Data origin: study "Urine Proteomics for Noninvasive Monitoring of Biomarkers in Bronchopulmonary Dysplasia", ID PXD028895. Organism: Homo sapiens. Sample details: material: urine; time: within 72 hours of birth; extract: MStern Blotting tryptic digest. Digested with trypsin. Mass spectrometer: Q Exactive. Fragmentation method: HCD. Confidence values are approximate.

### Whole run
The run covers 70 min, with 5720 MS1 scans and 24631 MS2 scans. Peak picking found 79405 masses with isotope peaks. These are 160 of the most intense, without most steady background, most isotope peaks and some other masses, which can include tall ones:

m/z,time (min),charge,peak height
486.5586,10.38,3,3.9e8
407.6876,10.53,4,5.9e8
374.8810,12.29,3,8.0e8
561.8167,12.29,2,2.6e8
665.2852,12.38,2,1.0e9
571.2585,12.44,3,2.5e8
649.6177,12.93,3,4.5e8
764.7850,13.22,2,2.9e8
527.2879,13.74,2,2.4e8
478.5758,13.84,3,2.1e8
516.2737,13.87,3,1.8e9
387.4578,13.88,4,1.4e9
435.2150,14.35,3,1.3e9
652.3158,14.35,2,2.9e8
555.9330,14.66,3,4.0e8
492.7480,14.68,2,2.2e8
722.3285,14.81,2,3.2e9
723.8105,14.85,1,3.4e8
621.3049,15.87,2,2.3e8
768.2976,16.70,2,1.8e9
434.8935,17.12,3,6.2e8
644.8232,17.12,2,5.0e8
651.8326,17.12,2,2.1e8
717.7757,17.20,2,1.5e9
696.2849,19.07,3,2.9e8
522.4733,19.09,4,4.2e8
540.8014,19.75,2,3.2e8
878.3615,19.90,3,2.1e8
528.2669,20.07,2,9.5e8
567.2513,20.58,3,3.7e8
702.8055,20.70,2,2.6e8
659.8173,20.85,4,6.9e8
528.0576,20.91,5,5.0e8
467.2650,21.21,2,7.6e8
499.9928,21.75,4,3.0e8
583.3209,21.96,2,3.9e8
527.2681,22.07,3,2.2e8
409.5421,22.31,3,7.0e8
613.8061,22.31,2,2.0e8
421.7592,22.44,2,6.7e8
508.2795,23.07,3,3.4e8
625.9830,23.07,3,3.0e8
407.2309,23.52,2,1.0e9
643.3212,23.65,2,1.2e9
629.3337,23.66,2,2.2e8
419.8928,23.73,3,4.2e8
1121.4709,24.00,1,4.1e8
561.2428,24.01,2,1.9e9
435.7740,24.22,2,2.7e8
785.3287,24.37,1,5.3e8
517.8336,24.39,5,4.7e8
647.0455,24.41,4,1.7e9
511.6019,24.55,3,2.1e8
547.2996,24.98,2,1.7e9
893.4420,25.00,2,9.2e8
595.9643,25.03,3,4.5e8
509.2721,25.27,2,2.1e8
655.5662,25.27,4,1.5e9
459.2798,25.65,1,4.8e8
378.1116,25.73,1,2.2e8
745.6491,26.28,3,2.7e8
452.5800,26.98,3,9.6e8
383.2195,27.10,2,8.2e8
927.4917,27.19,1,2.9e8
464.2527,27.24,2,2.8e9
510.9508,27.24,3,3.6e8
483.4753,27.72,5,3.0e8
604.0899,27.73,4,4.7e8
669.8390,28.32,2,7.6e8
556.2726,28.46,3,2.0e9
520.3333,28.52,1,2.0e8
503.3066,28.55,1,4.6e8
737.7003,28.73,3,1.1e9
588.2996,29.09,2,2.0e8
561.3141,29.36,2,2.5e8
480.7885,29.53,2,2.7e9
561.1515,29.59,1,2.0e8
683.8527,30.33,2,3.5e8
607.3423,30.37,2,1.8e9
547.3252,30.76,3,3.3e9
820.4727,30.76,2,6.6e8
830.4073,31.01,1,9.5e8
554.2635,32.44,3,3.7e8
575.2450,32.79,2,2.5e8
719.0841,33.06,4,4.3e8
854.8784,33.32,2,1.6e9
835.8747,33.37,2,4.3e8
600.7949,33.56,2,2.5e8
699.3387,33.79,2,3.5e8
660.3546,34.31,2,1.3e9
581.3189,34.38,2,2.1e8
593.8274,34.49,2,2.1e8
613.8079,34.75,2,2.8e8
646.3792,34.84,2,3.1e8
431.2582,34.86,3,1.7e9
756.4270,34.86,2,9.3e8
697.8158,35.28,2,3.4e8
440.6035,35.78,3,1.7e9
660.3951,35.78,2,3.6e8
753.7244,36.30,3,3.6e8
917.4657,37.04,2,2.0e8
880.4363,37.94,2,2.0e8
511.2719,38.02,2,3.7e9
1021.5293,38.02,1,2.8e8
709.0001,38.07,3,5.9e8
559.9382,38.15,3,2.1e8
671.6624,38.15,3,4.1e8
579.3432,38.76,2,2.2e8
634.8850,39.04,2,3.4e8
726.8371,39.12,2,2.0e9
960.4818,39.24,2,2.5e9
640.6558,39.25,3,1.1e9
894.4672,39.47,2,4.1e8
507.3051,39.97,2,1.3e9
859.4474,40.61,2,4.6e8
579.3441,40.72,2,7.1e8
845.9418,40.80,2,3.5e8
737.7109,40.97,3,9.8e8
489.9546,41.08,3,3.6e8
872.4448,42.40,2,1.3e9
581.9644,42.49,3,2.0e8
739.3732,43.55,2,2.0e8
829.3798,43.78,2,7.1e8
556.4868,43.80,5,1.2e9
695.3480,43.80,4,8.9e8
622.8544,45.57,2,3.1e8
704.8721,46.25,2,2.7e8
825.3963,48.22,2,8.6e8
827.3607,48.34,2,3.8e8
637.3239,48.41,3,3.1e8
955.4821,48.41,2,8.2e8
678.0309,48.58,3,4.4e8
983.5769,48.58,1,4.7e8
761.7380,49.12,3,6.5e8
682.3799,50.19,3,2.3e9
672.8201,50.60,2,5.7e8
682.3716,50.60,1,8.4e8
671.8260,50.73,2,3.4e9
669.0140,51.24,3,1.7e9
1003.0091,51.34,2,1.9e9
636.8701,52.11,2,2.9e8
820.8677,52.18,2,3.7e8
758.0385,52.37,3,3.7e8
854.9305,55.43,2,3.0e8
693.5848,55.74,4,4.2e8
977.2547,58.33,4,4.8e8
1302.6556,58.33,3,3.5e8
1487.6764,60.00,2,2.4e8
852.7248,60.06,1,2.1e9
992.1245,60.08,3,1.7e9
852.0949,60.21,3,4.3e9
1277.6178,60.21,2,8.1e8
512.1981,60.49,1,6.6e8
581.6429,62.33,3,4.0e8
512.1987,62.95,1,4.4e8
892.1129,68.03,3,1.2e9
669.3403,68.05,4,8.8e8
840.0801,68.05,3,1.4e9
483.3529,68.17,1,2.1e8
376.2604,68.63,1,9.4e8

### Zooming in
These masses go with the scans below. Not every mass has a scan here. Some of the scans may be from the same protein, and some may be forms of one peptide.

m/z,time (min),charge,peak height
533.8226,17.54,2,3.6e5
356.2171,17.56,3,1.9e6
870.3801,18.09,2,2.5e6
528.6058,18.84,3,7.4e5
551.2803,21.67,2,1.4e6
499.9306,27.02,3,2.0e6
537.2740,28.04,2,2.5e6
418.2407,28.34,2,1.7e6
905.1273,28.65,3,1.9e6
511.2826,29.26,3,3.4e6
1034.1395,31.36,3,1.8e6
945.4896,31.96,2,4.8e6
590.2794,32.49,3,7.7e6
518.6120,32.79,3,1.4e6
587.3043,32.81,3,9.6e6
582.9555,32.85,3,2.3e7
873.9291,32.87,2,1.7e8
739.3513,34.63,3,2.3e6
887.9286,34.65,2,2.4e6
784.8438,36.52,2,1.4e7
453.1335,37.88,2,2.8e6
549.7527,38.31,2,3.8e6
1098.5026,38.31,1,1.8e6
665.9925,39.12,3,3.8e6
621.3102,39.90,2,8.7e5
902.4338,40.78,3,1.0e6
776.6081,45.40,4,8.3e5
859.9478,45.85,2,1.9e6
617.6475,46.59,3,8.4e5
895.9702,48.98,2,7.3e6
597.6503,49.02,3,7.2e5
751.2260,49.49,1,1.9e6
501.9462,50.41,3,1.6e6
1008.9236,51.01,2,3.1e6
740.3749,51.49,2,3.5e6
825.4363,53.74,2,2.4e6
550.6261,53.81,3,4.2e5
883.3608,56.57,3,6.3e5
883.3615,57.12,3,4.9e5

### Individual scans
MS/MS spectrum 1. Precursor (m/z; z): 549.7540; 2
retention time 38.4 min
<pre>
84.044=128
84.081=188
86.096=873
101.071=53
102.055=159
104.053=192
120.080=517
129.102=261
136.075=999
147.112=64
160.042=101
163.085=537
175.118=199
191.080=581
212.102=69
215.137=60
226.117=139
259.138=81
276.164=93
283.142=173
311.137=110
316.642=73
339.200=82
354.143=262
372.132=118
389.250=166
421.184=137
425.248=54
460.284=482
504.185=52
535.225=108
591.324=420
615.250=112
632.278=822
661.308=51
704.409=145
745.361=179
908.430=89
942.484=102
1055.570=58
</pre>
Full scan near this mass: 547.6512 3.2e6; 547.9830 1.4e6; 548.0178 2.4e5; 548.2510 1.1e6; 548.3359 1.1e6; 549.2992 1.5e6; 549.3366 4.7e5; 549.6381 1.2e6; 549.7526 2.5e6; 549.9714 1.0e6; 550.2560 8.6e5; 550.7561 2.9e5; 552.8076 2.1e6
Ion assignments: 147.11: y1; 421.18: y3; 535.23: y4; 632.28: y5; 316.64: y5++; 745.36: y6; 908.43: y7; 191.08: b1; 354.14: b2; 129.10: y1-H2O; 615.25: y5-NH3; 163.09: a1; 212.10: internal PN; 372.13: internal PNC(cam); 84.08: imm. K-NH3; 86.10: imm. L/I; 120.08: imm. F; 136.08: imm. Y
ID: (carb)-FYLPNC(cam)NK, high, 90%
Protein: Insulin-like growth factor-binding protein 1 (IGFBP1, P08833)

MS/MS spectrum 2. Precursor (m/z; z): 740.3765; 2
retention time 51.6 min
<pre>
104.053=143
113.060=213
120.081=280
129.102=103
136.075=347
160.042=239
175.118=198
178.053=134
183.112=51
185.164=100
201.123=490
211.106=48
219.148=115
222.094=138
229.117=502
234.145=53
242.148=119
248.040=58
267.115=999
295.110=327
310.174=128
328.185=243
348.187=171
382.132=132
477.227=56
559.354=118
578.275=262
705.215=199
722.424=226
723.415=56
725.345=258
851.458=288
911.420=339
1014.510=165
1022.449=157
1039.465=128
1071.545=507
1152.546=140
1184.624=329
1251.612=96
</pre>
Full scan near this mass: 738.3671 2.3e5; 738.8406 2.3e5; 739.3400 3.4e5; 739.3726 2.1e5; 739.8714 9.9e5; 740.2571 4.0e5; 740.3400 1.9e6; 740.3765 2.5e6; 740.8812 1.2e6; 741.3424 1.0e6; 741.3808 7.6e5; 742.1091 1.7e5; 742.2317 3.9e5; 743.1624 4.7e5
Ion assignments: 234.15: y2; 348.19: y3; 477.23: y4; 578.28: y5; 725.35: y6; 911.42: y7; 1039.47: y8; 1152.55: y9; 1251.61: y10; 229.12: b2; 328.19: b3; 129.10: y1-H2O; 1022.45: y8-NH3; 211.11: b2-H2O; 310.17: b3-H2O; 201.12: a2; 120.08: imm. F
ID: EVVLQWFTENSK, very high, 99%
Protein: Aminopeptidase N (ANPEP, P15144)
Likely co-fragmented peptide: MYLGYEYVTAIR (2+), giving 175.12: y1; 295.11: b2; 559.35: y5; 851.46: y7; 1071.55: y9; 1184.62: y10

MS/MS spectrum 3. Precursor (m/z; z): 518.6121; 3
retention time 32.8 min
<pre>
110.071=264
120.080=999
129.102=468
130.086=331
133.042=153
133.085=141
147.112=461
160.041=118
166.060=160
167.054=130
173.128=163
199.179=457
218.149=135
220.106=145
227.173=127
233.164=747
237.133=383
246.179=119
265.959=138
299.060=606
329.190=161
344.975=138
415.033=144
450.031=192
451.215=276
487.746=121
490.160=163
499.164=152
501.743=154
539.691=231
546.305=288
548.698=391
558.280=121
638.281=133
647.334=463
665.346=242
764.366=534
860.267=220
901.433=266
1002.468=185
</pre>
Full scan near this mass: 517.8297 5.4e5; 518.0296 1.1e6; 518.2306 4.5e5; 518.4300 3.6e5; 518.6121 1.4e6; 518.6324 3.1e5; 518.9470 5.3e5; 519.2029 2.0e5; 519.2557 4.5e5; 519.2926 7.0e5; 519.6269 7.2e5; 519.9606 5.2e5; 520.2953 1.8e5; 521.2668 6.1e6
Ion assignments: 147.11: y1; 246.18: y2; 546.31: y10++; 647.33: y12++; 129.10: y1-H2O; 130.09: y1-NH3; 233.16: a2; 120.08: imm. F
ID: FISN(deam)GPFKDTVTVK, high, 85%; alternatively other, very low, 15%
Protein: Cadherin-11 (CDH11, P55287)

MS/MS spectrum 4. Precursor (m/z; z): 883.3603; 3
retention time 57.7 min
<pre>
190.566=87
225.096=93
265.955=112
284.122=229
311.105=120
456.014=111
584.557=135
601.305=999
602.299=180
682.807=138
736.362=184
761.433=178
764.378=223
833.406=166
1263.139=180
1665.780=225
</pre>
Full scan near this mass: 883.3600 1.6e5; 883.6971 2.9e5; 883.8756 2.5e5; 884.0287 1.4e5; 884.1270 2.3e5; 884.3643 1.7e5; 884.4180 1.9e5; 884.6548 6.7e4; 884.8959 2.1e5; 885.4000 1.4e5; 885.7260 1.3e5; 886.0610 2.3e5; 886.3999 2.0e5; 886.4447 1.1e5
Ion assignments: 601.31: y5; 764.38: y6
ID: QC(cam)ETSMDGEAGLC(cam)WC(cam)VYPWNGK, low, 60%; alternatively other, low, 40%
Protein: Insulin-like growth factor-binding protein 1 (IGFBP1, P08833), if the peptide is right

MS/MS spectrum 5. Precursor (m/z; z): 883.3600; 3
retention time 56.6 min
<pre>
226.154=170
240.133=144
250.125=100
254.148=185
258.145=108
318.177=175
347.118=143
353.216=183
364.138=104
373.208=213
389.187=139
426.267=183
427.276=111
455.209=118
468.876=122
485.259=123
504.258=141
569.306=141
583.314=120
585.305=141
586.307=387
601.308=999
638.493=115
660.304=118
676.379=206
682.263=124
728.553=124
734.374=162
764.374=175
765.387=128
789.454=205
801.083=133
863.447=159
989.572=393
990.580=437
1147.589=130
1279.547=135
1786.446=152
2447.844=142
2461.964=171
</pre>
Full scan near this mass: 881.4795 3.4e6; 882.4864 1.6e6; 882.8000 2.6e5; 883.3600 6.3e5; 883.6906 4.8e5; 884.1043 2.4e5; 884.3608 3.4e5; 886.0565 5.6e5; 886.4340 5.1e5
Ion assignments: 318.18: y3; 504.26: y4; 601.31: y5; 764.37: y6; 863.45: y7
ID: QC(cam)ETSMDGEAGLC(cam)WC(cam)VYPWNGK, low, 60%; alternatively other, low, 40%
Protein: Insulin-like growth factor-binding protein 1 (IGFBP1, P08833), if the peptide is right

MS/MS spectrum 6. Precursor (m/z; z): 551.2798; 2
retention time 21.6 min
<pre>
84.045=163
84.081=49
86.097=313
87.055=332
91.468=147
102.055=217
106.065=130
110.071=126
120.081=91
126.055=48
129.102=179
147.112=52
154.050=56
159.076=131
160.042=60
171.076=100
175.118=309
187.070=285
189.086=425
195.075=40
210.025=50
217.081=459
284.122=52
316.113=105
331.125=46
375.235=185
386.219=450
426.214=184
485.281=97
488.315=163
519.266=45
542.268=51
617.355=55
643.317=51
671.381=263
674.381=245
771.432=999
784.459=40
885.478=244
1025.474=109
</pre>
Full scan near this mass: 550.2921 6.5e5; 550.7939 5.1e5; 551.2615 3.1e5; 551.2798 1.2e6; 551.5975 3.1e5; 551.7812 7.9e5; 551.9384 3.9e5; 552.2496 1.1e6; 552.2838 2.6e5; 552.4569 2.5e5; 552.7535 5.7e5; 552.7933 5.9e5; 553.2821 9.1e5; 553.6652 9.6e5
Ion assignments: 175.12: y1; 375.24: y3; 488.32: y4; 617.36: y5; 674.38: y6; 771.43: y7; 386.22: y7++; 885.48: y8; 217.08: b2; 331.13: b3; 189.09: a2; 542.27: precursor-H2O++; 159.08: internal GE-CO; 187.07: internal GE; 284.12: internal PGE; 84.05: imm. E-H2O; 86.10: imm. L/I; 87.06: imm. N; 102.06: imm. E
ID: SENPGEISLR, very high, 99%
Protein: Sorting nexin-18 (SNX18, Q96RF0)

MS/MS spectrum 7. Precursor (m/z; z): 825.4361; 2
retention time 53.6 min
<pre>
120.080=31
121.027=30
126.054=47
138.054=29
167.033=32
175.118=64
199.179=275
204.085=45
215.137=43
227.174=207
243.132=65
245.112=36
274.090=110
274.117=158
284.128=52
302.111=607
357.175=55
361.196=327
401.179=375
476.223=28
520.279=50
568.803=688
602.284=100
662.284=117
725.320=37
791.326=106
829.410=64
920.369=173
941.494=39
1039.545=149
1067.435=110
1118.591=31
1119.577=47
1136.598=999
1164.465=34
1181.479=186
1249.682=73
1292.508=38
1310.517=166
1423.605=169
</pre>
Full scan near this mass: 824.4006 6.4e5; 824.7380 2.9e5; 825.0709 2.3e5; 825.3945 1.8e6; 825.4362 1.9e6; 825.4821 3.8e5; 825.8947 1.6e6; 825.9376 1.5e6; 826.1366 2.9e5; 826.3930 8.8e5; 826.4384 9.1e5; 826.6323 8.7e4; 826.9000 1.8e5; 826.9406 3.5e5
Ion assignments: 175.12: y1; 602.28: y5; 829.41: y7; 1039.55: y9; 520.28: y9++; 1136.60: y10; 568.80: y10++; 1249.68: y11; 302.11: b2; 401.18: b3; 1118.59: y10-H2O; 1119.58: y10-NH3; 274.12: a2
ID: DWVIPPINLPENSR, very high, 99%
Protein: Cadherin-2 (CDH2, P19022)

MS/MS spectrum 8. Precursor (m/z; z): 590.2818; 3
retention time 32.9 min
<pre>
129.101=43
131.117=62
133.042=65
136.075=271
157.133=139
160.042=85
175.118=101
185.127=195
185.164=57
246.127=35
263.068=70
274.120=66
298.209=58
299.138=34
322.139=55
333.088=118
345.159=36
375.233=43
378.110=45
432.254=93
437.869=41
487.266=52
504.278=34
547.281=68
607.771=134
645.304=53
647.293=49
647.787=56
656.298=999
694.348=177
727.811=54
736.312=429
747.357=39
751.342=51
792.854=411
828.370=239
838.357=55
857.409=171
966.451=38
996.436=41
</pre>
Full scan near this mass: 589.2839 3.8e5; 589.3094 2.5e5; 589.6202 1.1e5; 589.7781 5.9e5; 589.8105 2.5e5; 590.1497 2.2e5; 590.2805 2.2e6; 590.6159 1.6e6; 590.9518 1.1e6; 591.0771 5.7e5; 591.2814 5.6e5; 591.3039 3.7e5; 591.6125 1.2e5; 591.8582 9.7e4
Ion assignments: none made
ID: not identified

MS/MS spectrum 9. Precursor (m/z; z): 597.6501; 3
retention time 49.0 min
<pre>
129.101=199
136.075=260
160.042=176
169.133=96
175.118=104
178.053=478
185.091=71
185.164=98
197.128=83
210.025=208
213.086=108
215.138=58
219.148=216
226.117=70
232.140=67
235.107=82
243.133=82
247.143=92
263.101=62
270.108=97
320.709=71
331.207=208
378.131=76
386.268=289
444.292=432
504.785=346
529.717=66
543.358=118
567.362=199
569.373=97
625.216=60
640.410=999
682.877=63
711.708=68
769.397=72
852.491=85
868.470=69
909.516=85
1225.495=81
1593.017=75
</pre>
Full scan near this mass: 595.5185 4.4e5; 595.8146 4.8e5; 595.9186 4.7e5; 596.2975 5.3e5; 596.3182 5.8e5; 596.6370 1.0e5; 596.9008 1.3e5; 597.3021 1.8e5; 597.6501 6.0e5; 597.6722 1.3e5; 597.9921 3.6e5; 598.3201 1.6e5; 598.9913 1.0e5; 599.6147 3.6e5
Ion assignments: 175.12: y1; 232.14: y2; 331.21: y3; 444.29: y4; 543.36: y5; 640.41: y6; 320.71: y6++; 852.49: y8; 909.52: y9; 247.14: b2; 219.15: a2; 169.13: internal PV-CO; 185.09: internal PD-CO; 197.13: internal PV; 213.09: internal PD; 215.14: internal IE-CO; 243.13: internal IE; 270.11: internal GPD; 136.08: imm. Y
ID: FVIEEYTGPDPVLVGR, very high, 99%
Protein: Cadherin-11 (CDH11, P55287)

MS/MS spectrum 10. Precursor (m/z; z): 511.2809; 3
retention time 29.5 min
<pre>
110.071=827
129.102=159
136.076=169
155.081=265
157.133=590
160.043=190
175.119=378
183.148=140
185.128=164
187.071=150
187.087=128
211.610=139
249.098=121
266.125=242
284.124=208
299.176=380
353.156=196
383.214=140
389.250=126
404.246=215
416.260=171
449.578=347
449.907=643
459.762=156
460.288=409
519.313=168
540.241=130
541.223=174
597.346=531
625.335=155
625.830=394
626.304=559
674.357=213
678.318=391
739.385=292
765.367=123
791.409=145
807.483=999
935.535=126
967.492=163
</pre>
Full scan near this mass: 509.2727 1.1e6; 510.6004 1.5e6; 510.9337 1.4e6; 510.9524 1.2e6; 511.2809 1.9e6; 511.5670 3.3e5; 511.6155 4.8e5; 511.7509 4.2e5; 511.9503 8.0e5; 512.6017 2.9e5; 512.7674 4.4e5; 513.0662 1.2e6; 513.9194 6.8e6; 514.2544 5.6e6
Ion assignments: 175.12: y1; 389.25: y3; 460.29: y4; 597.35: y5; 299.18: y5++; 807.48: y7; 404.25: y7++; 935.54: y8; 625.83: y11++; 674.36: y12++; 449.91: y12+++; 185.13: b2; 459.76: y8-NH3++; 157.13: a2; 155.08: internal PG; 187.07: internal GE; 284.12: internal PGE; 541.22: internal PGEQ(deam)Q; 110.07: imm. H
ID: ALPGEQ(deam)QPLHALTR, moderate, 70%; alternatively ALPGEQQ(deam)PLHALTR, very low, 15%
These differ only in where the modification sits.
Protein: Insulin-like growth factor-binding protein 1 (IGFBP1, P08833)

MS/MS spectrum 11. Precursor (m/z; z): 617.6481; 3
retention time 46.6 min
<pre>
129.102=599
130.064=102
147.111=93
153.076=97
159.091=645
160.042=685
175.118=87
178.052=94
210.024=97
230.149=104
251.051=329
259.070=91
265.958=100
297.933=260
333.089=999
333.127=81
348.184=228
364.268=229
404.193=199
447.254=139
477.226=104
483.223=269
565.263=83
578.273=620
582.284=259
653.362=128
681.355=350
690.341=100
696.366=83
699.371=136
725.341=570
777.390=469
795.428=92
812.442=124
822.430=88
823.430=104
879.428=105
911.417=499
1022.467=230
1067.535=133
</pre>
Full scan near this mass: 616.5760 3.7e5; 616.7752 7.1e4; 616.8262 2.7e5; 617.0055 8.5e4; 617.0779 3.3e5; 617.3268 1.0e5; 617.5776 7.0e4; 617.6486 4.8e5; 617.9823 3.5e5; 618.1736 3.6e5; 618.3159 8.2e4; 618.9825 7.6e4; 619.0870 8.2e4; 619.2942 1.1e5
Relative to scan 2, the neutral mass is about 371.18 Da heavier. Shared peaks include scan 2's y3, y4, y5, y6 and y7.
Ion assignments: 147.11: y1; 348.18: y3; 477.23: y4; 578.27: y5; 725.34: y6; 911.42: y7; 812.44: b7; 129.10: y1-H2O; 582.28: b5-H2O; 681.36: b6-H2O; 159.09: imm. W
ID: ENKEVVLQWFTENSK, very high, 99%
Protein: Aminopeptidase N (ANPEP, P15144)

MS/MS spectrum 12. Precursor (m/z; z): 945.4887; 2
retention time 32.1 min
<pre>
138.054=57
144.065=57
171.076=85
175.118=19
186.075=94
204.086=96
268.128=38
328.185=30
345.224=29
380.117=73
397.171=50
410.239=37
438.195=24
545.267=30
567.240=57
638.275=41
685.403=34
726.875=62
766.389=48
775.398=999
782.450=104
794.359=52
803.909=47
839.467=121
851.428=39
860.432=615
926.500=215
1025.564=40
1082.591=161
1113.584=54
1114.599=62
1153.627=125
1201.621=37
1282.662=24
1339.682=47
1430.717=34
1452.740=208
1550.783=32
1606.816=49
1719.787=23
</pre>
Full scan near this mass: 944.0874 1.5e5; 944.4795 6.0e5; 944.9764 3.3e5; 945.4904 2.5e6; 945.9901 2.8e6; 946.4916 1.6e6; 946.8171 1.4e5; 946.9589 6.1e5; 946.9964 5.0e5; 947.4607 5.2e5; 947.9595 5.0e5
Ion assignments: 175.12: y1; 345.22: y3; 685.40: y7; 782.45: y8; 839.47: y9; 926.50: y10; 1025.56: y11; 1082.59: y12; 1153.63: y13; 1282.66: y14; 1339.68: y15; 1452.74: y16; 726.88: y16++; 775.40: y17++; 1606.82: y18; 803.91: y18++; 860.43: y19++; 766.39: y17-H2O++; 851.43: y19-H2O++; 171.08: internal P(ox)G; 268.13: internal P(ox)GP; 397.17: internal PP(ox)GE; 438.20: internal P(ox)GPP(ox)G; 567.24: internal P(ox)GPP(ox)GE
ID: GLP(ox)GPP(ox)GEAGVSGPP(ox)GGIGLR, moderate, 75%; alternatively other, very low, 25%
Protein: Collagen alpha-3(IX) chain (COL9A3, Q14050), if the peptide is right

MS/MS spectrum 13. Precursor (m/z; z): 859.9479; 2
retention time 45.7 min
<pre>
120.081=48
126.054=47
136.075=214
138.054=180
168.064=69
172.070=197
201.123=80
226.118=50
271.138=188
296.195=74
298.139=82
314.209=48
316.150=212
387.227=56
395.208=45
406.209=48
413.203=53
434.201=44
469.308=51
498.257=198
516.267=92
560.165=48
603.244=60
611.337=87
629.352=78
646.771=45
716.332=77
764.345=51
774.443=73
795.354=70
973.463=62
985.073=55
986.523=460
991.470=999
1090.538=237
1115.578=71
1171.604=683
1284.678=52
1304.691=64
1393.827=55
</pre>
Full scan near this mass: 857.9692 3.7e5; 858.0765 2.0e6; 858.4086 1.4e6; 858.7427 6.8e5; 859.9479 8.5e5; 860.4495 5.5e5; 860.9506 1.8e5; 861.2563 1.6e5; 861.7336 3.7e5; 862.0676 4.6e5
Ion assignments: 795.35: y7; 991.47: y9; 1090.54: y10; 1304.69: y12; 201.12: b2; 316.15: b3; 516.27: b5; 629.35: b6; 973.46: y9-H2O; 298.14: b3-H2O; 498.26: b5-H2O; 611.34: b6-H2O; 296.20: internal VPV; 314.21: internal VTL; 603.24: internal PVSCSE
ID: LSDVTLVPVSCSELEK, high, 90%
Protein: Putative hydrolase DDAH2 (DDAH2, O95865)

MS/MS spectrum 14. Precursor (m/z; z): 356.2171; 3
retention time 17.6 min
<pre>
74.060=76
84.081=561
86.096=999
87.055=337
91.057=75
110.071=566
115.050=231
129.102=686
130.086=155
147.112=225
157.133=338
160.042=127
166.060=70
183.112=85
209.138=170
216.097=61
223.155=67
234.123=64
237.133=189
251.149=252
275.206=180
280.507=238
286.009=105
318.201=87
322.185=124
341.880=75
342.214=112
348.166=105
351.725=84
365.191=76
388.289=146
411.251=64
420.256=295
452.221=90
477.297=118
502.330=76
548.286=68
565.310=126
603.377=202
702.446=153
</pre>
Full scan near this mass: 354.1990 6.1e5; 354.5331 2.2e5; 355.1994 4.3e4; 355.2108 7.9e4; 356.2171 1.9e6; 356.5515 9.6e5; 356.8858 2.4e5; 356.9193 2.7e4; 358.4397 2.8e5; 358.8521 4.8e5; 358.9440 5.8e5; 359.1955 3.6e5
Ion assignments: 147.11: y1; 74.06: y1++; 275.21: y2; 388.29: y3; 502.33: y4; 603.38: y5; 702.45: y6; 351.73: y6++; 420.26: y7++; 280.51: y7+++; 318.20: y8+++; 115.05: b1; 365.19: b3; 565.31: b5; 129.10: y1-H2O; 130.09: y1-NH3; 411.25: y7-H2O++; 87.06: a1; 209.14: internal HV-CO; 216.10: internal TN; 223.16: internal LH-CO; 237.13: internal HV; 251.15: internal LH; 452.22: internal HVTN; 84.08: imm. K-NH3; 86.10: imm. L/I; 110.07: imm. H
ID: (carb)-ALHVTNIKK, high, 85%; alternatively other, very low, 15%
Protein: Insulin-like growth factor-binding protein 1 (IGFBP1, P08833)

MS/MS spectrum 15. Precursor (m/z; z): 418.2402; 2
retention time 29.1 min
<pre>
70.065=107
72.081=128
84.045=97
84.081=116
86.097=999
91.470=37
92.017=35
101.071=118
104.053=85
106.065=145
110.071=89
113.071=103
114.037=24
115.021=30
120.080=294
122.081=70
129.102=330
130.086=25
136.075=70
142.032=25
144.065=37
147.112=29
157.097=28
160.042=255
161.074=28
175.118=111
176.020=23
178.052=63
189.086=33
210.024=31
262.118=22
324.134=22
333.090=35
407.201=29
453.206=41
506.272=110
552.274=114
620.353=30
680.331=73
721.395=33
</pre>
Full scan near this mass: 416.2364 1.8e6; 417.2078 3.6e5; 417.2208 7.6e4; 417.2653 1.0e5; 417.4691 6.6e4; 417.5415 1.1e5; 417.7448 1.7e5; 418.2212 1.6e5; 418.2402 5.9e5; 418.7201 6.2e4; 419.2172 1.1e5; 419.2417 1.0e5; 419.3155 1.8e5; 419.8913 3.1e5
Ion assignments: none made
ID: unidentified

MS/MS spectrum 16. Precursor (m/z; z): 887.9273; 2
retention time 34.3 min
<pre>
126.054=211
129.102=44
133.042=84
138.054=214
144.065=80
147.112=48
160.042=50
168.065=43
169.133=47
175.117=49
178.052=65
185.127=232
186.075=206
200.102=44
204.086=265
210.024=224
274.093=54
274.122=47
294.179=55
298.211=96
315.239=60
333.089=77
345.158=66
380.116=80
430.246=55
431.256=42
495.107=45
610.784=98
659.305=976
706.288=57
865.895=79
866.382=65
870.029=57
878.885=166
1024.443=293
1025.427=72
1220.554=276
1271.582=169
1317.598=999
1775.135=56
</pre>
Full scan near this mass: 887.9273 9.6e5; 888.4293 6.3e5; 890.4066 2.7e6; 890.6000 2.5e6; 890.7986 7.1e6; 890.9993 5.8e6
Ion assignments: 175.12: y1; 1024.44: y9; 1220.55: y11; 610.78: y11++; 1317.60: y12; 659.31: y12++; 185.13: b2; 298.21: b3; 1271.58: b12; 274.12: internal LC(cam); 294.18: internal PPV; 345.16: internal ALC(cam); 133.04: imm. C(cam)
ID: LALC(cam)PPVS(fo)ASC(cam)SEVTR, very low, 25%; alternatively LALC(cam)PPVSAS(fo)C(cam)SEVTR, very low, 25%; alternatively LALC(cam)PPVSASC(cam)S(fo)EVTR, very low, 20%; alternatively LALC(cam)PPVSASC(cam)SEVT(fo)R, very low, 20%
These differ only in where the modification sits.
Protein: Insulin-like growth factor-binding protein 1 (IGFBP1, P08833)

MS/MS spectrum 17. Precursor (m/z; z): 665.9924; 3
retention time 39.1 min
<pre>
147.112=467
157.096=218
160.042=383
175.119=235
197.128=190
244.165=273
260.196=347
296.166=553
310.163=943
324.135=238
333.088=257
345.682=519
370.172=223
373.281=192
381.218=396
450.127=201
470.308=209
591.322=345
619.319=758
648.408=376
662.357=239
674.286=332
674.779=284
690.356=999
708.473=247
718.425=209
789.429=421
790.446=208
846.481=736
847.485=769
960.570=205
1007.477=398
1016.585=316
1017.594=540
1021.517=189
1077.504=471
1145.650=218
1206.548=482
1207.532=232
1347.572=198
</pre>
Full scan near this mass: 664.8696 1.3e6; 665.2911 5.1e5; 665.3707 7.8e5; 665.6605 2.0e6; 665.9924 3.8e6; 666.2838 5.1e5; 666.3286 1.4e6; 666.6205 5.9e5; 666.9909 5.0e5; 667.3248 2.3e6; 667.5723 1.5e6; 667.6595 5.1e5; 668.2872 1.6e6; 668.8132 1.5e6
Ion assignments: none made
ID: none found

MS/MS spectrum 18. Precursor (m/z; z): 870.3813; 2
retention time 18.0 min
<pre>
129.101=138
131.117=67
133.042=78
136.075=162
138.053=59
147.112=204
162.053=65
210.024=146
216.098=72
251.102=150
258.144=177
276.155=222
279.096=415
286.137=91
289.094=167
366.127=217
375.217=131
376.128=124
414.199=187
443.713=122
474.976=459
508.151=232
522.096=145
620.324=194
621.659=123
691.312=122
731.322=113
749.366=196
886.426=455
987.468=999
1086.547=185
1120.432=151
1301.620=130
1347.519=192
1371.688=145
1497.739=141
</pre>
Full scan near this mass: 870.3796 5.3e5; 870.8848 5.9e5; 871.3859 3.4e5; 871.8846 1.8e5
Ion assignments: 147.11: y1; 276.16: y2; 375.22: y3; 620.32: y6; 749.37: y7; 886.43: y8; 443.71: y8++; 987.47: y9; 1086.55: y10; 731.32: y13++; 279.10: b2; 366.13: b3; 1120.43: b9; 129.10: y1-H2O; 258.14: y2-H2O; 508.15: b4-H2O; 1347.52: b12-H2O; 251.10: a2; 289.09: internal C(cam)Q; 376.13: internal SC(cam)Q; 133.04: imm. C(cam); 136.08: imm. Y
ID: (fo)-SYSC(cam)QVTHEGSTVEK, low, 60%; alternatively S(fo)YSC(cam)QVTHEGSTVEK, very low, 25%; alternatively other, very low, 15%
These differ only in where the modification sits.
Protein: Immunoglobulin lambda-1 light chain (P0DOX8) (or a close relative)

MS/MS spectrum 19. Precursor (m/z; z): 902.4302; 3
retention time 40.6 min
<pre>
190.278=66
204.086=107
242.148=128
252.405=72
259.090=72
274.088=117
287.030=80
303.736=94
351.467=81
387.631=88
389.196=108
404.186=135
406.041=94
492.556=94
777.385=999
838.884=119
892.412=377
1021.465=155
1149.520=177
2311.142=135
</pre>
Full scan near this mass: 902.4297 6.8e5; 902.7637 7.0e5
Ion assignments: 404.19: y3; 777.39: y6; 389.20: y6++; 892.41: y7; 1149.52: y9; 242.15: b2; 259.09: internal EE
ID: LQETDKIIEVEEEQEDPYLNDR, high, 90%
Protein: Fibulin-1 (FBLN1, P23142)

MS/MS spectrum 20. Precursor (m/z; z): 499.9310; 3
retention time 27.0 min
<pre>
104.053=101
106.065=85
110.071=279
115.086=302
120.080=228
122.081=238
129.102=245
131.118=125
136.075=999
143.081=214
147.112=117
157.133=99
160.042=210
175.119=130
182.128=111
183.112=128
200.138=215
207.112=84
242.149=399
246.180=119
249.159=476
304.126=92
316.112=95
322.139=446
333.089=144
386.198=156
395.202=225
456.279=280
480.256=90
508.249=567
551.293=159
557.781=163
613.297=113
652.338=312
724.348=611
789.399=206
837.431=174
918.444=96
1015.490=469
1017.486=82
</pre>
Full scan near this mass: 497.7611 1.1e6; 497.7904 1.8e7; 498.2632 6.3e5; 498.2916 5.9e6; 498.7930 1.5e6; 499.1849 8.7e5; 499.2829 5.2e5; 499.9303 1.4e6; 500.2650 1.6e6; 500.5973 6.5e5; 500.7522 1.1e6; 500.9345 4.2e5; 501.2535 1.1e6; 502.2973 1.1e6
Ion assignments: 175.12: y1; 480.26: y4; 551.29: y5; 652.34: y6; 789.40: y7; 395.20: y7++; 918.44: y8; 1015.49: y9; 508.25: y9++; 557.78: y10++; 143.08: b2; 386.20: y7-H2O++; 613.30: y11-NH3++; 115.09: a2; 110.07: imm. H; 120.08: imm. F
ID: AALQVPEHTAFGTR, very high, 99%
Protein: Protocadherin-16 (DCHS1, Q96JQ0)

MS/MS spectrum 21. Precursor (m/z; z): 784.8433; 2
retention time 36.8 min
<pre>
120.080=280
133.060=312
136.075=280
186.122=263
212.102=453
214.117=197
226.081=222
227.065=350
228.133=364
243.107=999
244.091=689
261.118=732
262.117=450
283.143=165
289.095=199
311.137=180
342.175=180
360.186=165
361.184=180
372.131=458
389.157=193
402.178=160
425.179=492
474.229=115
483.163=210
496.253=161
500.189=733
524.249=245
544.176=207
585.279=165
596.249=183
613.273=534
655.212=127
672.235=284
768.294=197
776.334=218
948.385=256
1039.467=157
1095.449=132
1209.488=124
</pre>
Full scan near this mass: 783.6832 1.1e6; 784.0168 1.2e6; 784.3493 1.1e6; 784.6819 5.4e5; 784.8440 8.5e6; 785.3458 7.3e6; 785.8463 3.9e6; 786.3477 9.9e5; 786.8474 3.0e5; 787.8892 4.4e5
Ion assignments: 133.06: y1; 261.12: y2; 360.19: y3; 474.23: y4; 544.18: b5; 672.24: b6; 948.39: b8; 1095.45: b9; 1209.49: b10; 243.11: y2-H2O; 244.09: y2-NH3; 342.18: y3-H2O; 655.21: b6-NH3; 768.29: b7-NH3; 776.33: precursor-NH3++; 361.18: internal FNV; 372.13: internal PNC(cam); 402.18: internal C(cam)QI; 425.18: internal YFN; 500.19: internal PNC(cam)Q; 524.25: internal YFNV; 613.27: internal PNC(cam)QI; 120.08: imm. F; 136.08: imm. Y
ID: GDPNC(cam)QIYFNVQN, very high, 99%
Protein: Insulin-like growth factor-binding protein 1 (IGFBP1, P08833)

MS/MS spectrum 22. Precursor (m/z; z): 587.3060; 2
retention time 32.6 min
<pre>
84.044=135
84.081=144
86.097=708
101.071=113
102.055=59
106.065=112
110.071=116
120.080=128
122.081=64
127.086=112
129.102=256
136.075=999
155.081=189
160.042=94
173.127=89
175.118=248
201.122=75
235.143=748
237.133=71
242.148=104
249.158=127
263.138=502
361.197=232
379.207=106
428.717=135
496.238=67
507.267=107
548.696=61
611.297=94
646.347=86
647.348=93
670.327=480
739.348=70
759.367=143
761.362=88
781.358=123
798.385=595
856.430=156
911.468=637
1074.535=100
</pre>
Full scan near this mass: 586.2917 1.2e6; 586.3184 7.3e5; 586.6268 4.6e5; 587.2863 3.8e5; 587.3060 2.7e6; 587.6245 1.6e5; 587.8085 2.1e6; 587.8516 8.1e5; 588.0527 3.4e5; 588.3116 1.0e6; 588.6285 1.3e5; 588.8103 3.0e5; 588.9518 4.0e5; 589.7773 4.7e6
Ion assignments: 175.12: y1; 379.21: y3; 507.27: y4; 670.33: y5; 798.39: y6; 911.47: y7; 1074.54: y8; 263.14: b2; 361.20: y3-H2O; 781.36: y6-NH3; 235.14: a2; 242.15: internal IQ; 84.04: imm. Q-NH3; 86.10: imm. L/I; 101.07: imm. Q; 120.08: imm. F; 136.08: imm. Y
ID: VYIQYQGFR, very high, 99%
Protein: Guanylate cyclase activator 2B (GUCA2B, Q16661)

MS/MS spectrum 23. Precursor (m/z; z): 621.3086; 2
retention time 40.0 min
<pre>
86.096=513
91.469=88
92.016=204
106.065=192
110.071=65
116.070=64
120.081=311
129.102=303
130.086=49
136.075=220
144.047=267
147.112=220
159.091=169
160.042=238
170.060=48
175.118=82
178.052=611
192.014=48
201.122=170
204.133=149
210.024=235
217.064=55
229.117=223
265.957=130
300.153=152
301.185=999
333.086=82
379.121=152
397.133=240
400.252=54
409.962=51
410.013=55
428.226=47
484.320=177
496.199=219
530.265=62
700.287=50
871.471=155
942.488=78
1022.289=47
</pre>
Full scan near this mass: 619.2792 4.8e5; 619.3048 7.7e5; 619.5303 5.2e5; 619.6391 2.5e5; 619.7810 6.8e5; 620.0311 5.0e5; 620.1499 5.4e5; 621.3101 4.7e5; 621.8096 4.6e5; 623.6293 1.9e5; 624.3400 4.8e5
Ion assignments: 147.11: y1; 204.13: y2; 301.19: y3; 400.25: y4; 700.29: b6; 129.10: y1-H2O; 130.09: y1-NH3; 397.13: b4-H2O; 496.20: b5-H2O; 428.23: internal VWAA; 159.09: imm. W
ID: (fo)-DSPSVWAAVPGK, low, 50%; alternatively DSPS(fo)VWAAVPGK, very low, 35%; alternatively other, very low, 15%
These differ only in where the modification sits.
Protein: Profilin-1 (PFN1, P07737)

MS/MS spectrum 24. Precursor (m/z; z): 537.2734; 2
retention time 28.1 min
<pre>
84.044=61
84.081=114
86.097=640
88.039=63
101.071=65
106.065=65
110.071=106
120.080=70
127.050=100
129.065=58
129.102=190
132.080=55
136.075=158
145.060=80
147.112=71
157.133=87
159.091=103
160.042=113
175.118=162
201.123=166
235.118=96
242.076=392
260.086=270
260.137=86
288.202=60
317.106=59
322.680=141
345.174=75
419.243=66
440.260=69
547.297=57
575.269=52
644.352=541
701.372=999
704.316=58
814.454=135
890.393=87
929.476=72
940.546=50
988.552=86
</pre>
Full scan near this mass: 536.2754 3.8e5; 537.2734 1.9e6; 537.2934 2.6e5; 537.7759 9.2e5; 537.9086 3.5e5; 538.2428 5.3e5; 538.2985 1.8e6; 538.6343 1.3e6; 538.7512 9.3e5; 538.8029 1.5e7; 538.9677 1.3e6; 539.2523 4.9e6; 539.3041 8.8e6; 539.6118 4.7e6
Ion assignments: 175.12: y1; 288.20: y2; 419.24: y3; 547.30: y4; 644.35: y5; 322.68: y5++; 701.37: y6; 814.45: y7; 929.48: y8; 145.06: b2; 260.09: b3; 127.05: b2-H2O; 242.08: b3-H2O; 84.04: imm. Q-NH3; 86.10: imm. L/I; 88.04: imm. D; 101.07: imm. Q
ID: GSDLGPQMLR, very high, 99%
Protein: Cartilage oligomeric matrix protein (COMP, P49747)

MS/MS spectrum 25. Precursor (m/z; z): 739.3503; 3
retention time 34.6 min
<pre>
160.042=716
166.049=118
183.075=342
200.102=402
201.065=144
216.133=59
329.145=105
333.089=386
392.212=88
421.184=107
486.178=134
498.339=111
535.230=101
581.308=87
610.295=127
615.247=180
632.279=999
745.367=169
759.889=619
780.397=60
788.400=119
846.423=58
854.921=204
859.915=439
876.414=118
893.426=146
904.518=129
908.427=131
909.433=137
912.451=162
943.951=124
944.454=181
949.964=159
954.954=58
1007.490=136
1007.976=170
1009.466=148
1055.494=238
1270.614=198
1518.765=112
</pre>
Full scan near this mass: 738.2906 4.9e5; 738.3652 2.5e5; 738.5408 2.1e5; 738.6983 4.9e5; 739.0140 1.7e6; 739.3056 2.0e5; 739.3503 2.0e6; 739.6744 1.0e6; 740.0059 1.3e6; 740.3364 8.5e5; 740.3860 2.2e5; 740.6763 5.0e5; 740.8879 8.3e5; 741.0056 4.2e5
Ion assignments: 421.18: y3; 535.23: y4; 632.28: y5; 745.37: y6; 908.43: y7; 1055.49: y8; 1270.61: y10; 893.43: y15++; 943.95: y16++; 200.10: b2; 329.15: b3; 615.25: y5-NH3; 183.08: b2-NH3; 486.18: internal PNC(cam)N; 909.43: y7 isotope; 944.45: y16++ isotope
ID: AQETSGEEISKFYLPNC(cam)NK selected as M+1, very high, 99%
Protein: Insulin-like growth factor-binding protein 1 (IGFBP1, P08833)

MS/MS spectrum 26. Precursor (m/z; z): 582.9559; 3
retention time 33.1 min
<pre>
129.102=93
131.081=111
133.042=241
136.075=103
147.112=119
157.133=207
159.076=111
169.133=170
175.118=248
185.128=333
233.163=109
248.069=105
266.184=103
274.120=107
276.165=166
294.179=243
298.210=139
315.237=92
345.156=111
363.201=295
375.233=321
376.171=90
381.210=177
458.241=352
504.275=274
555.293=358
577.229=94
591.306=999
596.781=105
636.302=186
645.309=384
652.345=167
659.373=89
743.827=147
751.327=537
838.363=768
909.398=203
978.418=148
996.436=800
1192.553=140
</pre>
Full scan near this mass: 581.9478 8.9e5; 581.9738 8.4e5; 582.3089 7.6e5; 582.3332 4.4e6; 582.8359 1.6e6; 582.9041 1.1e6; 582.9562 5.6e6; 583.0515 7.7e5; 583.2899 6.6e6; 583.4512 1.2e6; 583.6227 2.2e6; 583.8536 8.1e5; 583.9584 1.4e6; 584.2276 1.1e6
Ion assignments: 175.12: y1; 276.17: y2; 375.23: y3; 504.28: y4; 591.31: y5; 376.17: y6++; 838.36: y7; 909.40: y8; 996.44: y9; 1192.55: y11; 596.78: y11++; 645.31: y12++; 185.13: b2; 298.21: b3; 458.24: b4; 555.29: b5; 652.35: b6; 978.42: y9-H2O; 636.30: y12-H2O++; 157.13: a2; 131.08: internal SA-CO; 159.08: internal SA; 248.07: internal SC(cam); 274.12: internal LC(cam); 294.18: internal PPV; 345.16: internal ALC(cam); 381.21: internal PPVS; 133.04: imm. C(cam)
ID: LALC(cam)PPVSASC(cam)SEVTR, very high, 99%
Protein: Insulin-like growth factor-binding protein 1 (IGFBP1, P08833)

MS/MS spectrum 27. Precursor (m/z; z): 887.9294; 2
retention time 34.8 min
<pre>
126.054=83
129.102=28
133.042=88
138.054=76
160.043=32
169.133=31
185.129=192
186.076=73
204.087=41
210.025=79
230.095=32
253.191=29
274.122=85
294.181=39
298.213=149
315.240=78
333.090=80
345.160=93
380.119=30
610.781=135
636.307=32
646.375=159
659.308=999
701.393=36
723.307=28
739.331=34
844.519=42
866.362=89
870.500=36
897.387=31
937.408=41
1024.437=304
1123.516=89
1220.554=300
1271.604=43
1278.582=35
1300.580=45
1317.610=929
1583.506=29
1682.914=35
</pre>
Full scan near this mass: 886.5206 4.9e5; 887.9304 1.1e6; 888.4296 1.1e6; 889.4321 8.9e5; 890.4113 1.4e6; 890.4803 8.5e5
Ion assignments: 866.36: y7; 937.41: y8; 1024.44: y9; 1123.52: y10; 1220.55: y11; 610.78: y11++; 1317.61: y12; 659.31: y12++; 739.33: y13++; 185.13: b2; 298.21: b3; 1300.58: y12-NH3; 274.12: internal LC(cam); 294.18: internal PPV; 345.16: internal ALC(cam); 133.04: imm. C(cam)
ID: LALC(cam)PPVSAS(fo)C(cam)SEVTR, very low, 30%; alternatively LALC(cam)PPVSASC(cam)S(fo)EVTR, very low, 30%; alternatively LALC(cam)PPVSASC(cam)SEVT(fo)R, very low, 25%
These differ only in where the modification sits.
Protein: Insulin-like growth factor-binding protein 1 (IGFBP1, P08833)

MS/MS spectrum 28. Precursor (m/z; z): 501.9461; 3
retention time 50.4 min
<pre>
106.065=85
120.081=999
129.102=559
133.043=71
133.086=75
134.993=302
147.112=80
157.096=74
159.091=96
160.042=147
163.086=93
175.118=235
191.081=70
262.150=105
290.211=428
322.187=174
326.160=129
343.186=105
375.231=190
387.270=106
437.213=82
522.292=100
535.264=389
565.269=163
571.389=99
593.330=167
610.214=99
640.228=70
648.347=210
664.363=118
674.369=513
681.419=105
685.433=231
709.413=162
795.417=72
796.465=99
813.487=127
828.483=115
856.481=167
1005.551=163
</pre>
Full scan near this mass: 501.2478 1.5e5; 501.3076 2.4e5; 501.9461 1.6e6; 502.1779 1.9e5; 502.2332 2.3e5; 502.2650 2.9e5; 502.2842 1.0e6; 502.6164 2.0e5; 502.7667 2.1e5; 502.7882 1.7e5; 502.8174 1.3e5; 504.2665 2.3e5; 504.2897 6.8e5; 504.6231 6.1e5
Ion assignments: 175.12: y1; 262.15: y2; 375.23: y3; 535.26: y4; 648.35: y5; 795.42: y6; 1005.55: y8; 674.37: y10++; 157.10: b2; 709.41: b6; 856.48: b7; 129.10: a2; 681.42: a6; 828.48: a7; 343.19: internal WR; 120.08: imm. F; 133.04: imm. C(cam); 159.09: imm. W
ID: GVWRPIFLC(cam)ISR, very high, 99%
Protein: ADAMTS-like protein 4 (ADAMTSL4, Q6UY14)

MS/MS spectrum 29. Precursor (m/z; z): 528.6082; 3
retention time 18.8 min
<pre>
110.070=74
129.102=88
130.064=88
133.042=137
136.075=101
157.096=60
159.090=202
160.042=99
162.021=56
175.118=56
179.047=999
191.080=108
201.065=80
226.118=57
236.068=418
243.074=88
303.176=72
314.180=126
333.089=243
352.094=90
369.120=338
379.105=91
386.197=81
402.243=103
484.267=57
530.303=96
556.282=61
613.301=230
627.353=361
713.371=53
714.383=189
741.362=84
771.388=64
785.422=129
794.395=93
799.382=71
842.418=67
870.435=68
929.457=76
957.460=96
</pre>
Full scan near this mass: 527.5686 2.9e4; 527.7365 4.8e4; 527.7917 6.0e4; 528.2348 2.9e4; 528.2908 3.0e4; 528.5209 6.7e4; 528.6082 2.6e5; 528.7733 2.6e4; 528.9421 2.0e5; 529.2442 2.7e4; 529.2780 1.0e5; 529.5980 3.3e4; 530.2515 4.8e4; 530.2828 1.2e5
Ion assignments: 175.12: y1; 303.18: y3; 402.24: y4; 530.30: y5; 627.35: y6; 314.18: y6++; 714.38: y7; 785.42: y8; 556.28: b5; 613.30: b6; 799.38: b7; 771.39: a7; 159.09: imm. W
ID: RPSSQGWASPQVAGR, very high, 99%
Protein: ADAMTS-like protein 4 (ADAMTSL4, Q6UY14)

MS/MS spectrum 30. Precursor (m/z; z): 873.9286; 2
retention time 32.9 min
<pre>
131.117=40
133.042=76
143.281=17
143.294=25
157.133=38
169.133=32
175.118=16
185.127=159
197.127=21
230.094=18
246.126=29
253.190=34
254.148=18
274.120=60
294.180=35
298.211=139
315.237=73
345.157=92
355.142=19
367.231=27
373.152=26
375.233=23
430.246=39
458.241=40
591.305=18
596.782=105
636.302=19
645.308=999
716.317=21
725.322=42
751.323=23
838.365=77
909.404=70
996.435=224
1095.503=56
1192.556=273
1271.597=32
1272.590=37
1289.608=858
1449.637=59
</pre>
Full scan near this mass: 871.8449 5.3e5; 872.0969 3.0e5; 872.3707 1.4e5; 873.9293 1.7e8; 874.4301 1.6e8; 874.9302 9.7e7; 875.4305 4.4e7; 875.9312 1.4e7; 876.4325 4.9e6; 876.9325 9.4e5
The same neutral mass as scan 26, at another charge and at about the same time. The peaks in common include scan 26's y3, y5, y7, y8, y9, y11, y11++ and y12++.
Ion assignments: 175.12: y1; 375.23: y3; 591.31: y5; 838.37: y7; 909.40: y8; 996.44: y9; 1095.50: y10; 1192.56: y11; 596.78: y11++; 1289.61: y12; 645.31: y12++; 1449.64: y13; 725.32: y13++; 185.13: b2; 298.21: b3; 458.24: b4; 1271.60: y12-H2O; 1272.59: y12-NH3; 636.30: y12-H2O++; 716.32: y13-H2O++; 157.13: a2; 430.25: a4; 169.13: internal PV-CO; 197.13: internal PV; 246.13: internal LC(cam)-CO; 274.12: internal LC(cam); 294.18: internal PPV; 345.16: internal ALC(cam); 355.14: internal C(cam)PP; 133.04: imm. C(cam)
ID: LALC(cam)PPVSASC(cam)SEVTR, very high, 99%
Protein: Insulin-like growth factor-binding protein 1 (IGFBP1, P08833)

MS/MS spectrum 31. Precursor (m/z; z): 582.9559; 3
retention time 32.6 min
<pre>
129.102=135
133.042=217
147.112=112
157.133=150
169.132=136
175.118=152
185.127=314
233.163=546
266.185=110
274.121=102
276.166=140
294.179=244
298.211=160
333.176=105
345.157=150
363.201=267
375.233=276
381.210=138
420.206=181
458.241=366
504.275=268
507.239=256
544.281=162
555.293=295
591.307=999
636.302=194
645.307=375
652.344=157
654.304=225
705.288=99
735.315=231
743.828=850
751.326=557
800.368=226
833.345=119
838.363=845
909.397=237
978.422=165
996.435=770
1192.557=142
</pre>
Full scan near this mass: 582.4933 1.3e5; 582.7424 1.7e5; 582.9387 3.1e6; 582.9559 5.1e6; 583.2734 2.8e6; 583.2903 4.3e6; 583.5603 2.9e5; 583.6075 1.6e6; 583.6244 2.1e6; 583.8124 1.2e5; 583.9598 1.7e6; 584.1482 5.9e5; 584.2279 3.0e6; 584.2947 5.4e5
Same precursor as scan 26. Shared peaks include that scan's y3, y4, y5, y7, y8, y9, y11 and y12++.
Ion assignments: 175.12: y1; 276.17: y2; 375.23: y3; 504.28: y4; 591.31: y5; 838.36: y7; 909.40: y8; 996.44: y9; 1192.56: y11; 645.31: y12++; 185.13: b2; 298.21: b3; 458.24: b4; 555.29: b5; 652.34: b6; 978.42: y9-H2O; 636.30: y12-H2O++; 157.13: a2; 274.12: internal LC(cam); 294.18: internal PPV; 345.16: internal ALC(cam); 381.21: internal PPVS; 133.04: imm. C(cam)
ID: LALC(cam)PPVSASC(cam)SEVTR, very high, 99%
Protein: Insulin-like growth factor-binding protein 1 (IGFBP1, P08833)
Likely co-fragmented peptide: FLGDRDFNQFSSGEK (3+), giving 147.11: y1; 333.18: y3; 420.21: y4; 507.24: y5; 654.30: y6

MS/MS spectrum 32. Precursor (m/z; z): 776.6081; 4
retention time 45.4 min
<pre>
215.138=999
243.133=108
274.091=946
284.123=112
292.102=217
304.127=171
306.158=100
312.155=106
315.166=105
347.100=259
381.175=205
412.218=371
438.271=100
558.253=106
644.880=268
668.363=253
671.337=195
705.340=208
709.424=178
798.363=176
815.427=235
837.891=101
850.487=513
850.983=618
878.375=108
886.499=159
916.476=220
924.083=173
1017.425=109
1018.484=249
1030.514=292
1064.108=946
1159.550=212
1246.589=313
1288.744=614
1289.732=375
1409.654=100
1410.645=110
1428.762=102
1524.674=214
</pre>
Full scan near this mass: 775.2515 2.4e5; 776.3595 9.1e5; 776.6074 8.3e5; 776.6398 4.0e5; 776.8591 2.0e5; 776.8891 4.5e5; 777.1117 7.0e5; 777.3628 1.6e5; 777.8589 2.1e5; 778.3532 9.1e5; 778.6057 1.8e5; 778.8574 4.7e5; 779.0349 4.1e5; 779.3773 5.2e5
Ion assignments: 438.27: y3; 668.36: y5; 815.43: y6; 916.48: y7; 306.16: y7+++; 1030.51: y8; 1159.55: y9; 1246.59: y10; 1409.65: y11; 705.34: y11++; 1524.67: y12; 798.36: y13++; 878.38: y14++; 243.13: b2; 312.16: b3-H2O; 215.14: a2; 315.17: internal KGQ(deam); 347.10: internal C(cam)AD
ID: ELSSFIDKGQ(deam)ELC(cam)ADYSENTFTEYKK, low, 50%; alternatively ELSSFIDKGQELC(cam)ADYSENTFTEYKK selected as M+1, very low, 30%; alternatively other, very low, 20%
The 1 Da shift has two readings: isotope or deamidation.
Protein: Vitamin D-binding protein (GC, P02774), if the peptide is right

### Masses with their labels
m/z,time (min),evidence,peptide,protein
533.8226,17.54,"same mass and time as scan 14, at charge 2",(carb)-ALHVTNIKK,IGFBP1
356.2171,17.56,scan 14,(carb)-ALHVTNIKK,IGFBP1
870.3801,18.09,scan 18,(fo)-SYSC(cam)QVTHEGSTVEK (site uncertain),Immunoglobulin lambda-1 light chain (P0DOX8) (or a close relative)
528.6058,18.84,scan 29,RPSSQGWASPQVAGR,ADAMTSL4
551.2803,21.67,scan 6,SENPGEISLR,SNX18
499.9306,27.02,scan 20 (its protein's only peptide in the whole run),AALQVPEHTAFGTR,DCHS1 (rests on one peptide)
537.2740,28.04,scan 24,GSDLGPQMLR,COMP
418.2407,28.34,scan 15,unknown,-
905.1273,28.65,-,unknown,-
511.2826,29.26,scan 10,ALPGEQ(deam)QPLHALTR (site uncertain),IGFBP1
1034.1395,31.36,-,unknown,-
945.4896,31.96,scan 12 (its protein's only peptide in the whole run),GLP(ox)GPP(ox)GEAGVSGPP(ox)GGIGLR (uncertain),"COL9A3, if the peptide is right (rests on one peptide)"
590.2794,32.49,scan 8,unknown,-
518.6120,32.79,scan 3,FISN(deam)GPFKDTVTVK,CDH11
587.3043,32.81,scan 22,VYIQYQGFR,GUCA2B
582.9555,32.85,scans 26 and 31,LALC(cam)PPVSASC(cam)SEVTR,IGFBP1
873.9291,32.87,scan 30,LALC(cam)PPVSASC(cam)SEVTR,IGFBP1
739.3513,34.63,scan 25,AQETSGEEISKFYLPNC(cam)NK selected as M+1,IGFBP1
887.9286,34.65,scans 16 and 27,LALC(cam)PPVSAS(fo)C(cam)SEVTR (site uncertain),IGFBP1
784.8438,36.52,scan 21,GDPNC(cam)QIYFNVQN,IGFBP1
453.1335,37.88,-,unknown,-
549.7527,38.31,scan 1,(carb)-FYLPNC(cam)NK,IGFBP1
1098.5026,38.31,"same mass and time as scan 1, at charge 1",(carb)-FYLPNC(cam)NK,IGFBP1
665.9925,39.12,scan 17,unknown,-
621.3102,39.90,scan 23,(fo)-DSPSVWAAVPGK (site uncertain),PFN1
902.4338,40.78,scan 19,LQETDKIIEVEEEQEDPYLNDR,FBLN1
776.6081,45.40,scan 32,ELSSFIDKGQ(deam)ELC(cam)ADYSENTFTEYKK (only a guess),"GC, if the peptide is right"
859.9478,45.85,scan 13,LSDVTLVPVSCSELEK,DDAH2
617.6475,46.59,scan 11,ENKEVVLQWFTENSK,ANPEP
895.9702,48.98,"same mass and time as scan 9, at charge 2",FVIEEYTGPDPVLVGR,CDH11
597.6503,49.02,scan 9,FVIEEYTGPDPVLVGR,CDH11
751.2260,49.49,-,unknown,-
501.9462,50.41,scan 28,GVWRPIFLC(cam)ISR,ADAMTSL4
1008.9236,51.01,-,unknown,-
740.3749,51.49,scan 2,EVVLQWFTENSK,ANPEP
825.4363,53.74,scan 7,DWVIPPINLPENSR,CDH2
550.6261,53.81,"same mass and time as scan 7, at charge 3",DWVIPPINLPENSR,CDH2
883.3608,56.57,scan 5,QC(cam)ETSMDGEAGLC(cam)WC(cam)VYPWNGK (uncertain),"IGFBP1, if the peptide is right"
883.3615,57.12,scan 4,QC(cam)ETSMDGEAGLC(cam)WC(cam)VYPWNGK (uncertain),"IGFBP1, if the peptide is right"

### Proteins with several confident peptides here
- Scans 1, 10, 14, 16, 21, 25, 26, 27, 30 and 31: 6 peptides of Insulin-like growth factor-binding protein 1 (IGFBP1, P08833). These scans cover residues 38-53, 86-99, 163-171, 190-208 and 247-259 of its 259 residues. Scans 4 and 5 may belong here too.
- Scans 2 and 11: 2 peptides of Aminopeptidase N (ANPEP, P15144). These scans cover residues 953-967 of its 967 residues.
- Scans 3 and 9: 2 peptides of Cadherin-11 (CDH11, P55287). These scans cover residues 61-76 and 358-371 of its 796 residues.
- Scans 28 and 29: 2 peptides of ADAMTS-like protein 4 (ADAMTSL4, Q6UY14). These scans cover residues 283-297 and 683-694 of its 1074 residues.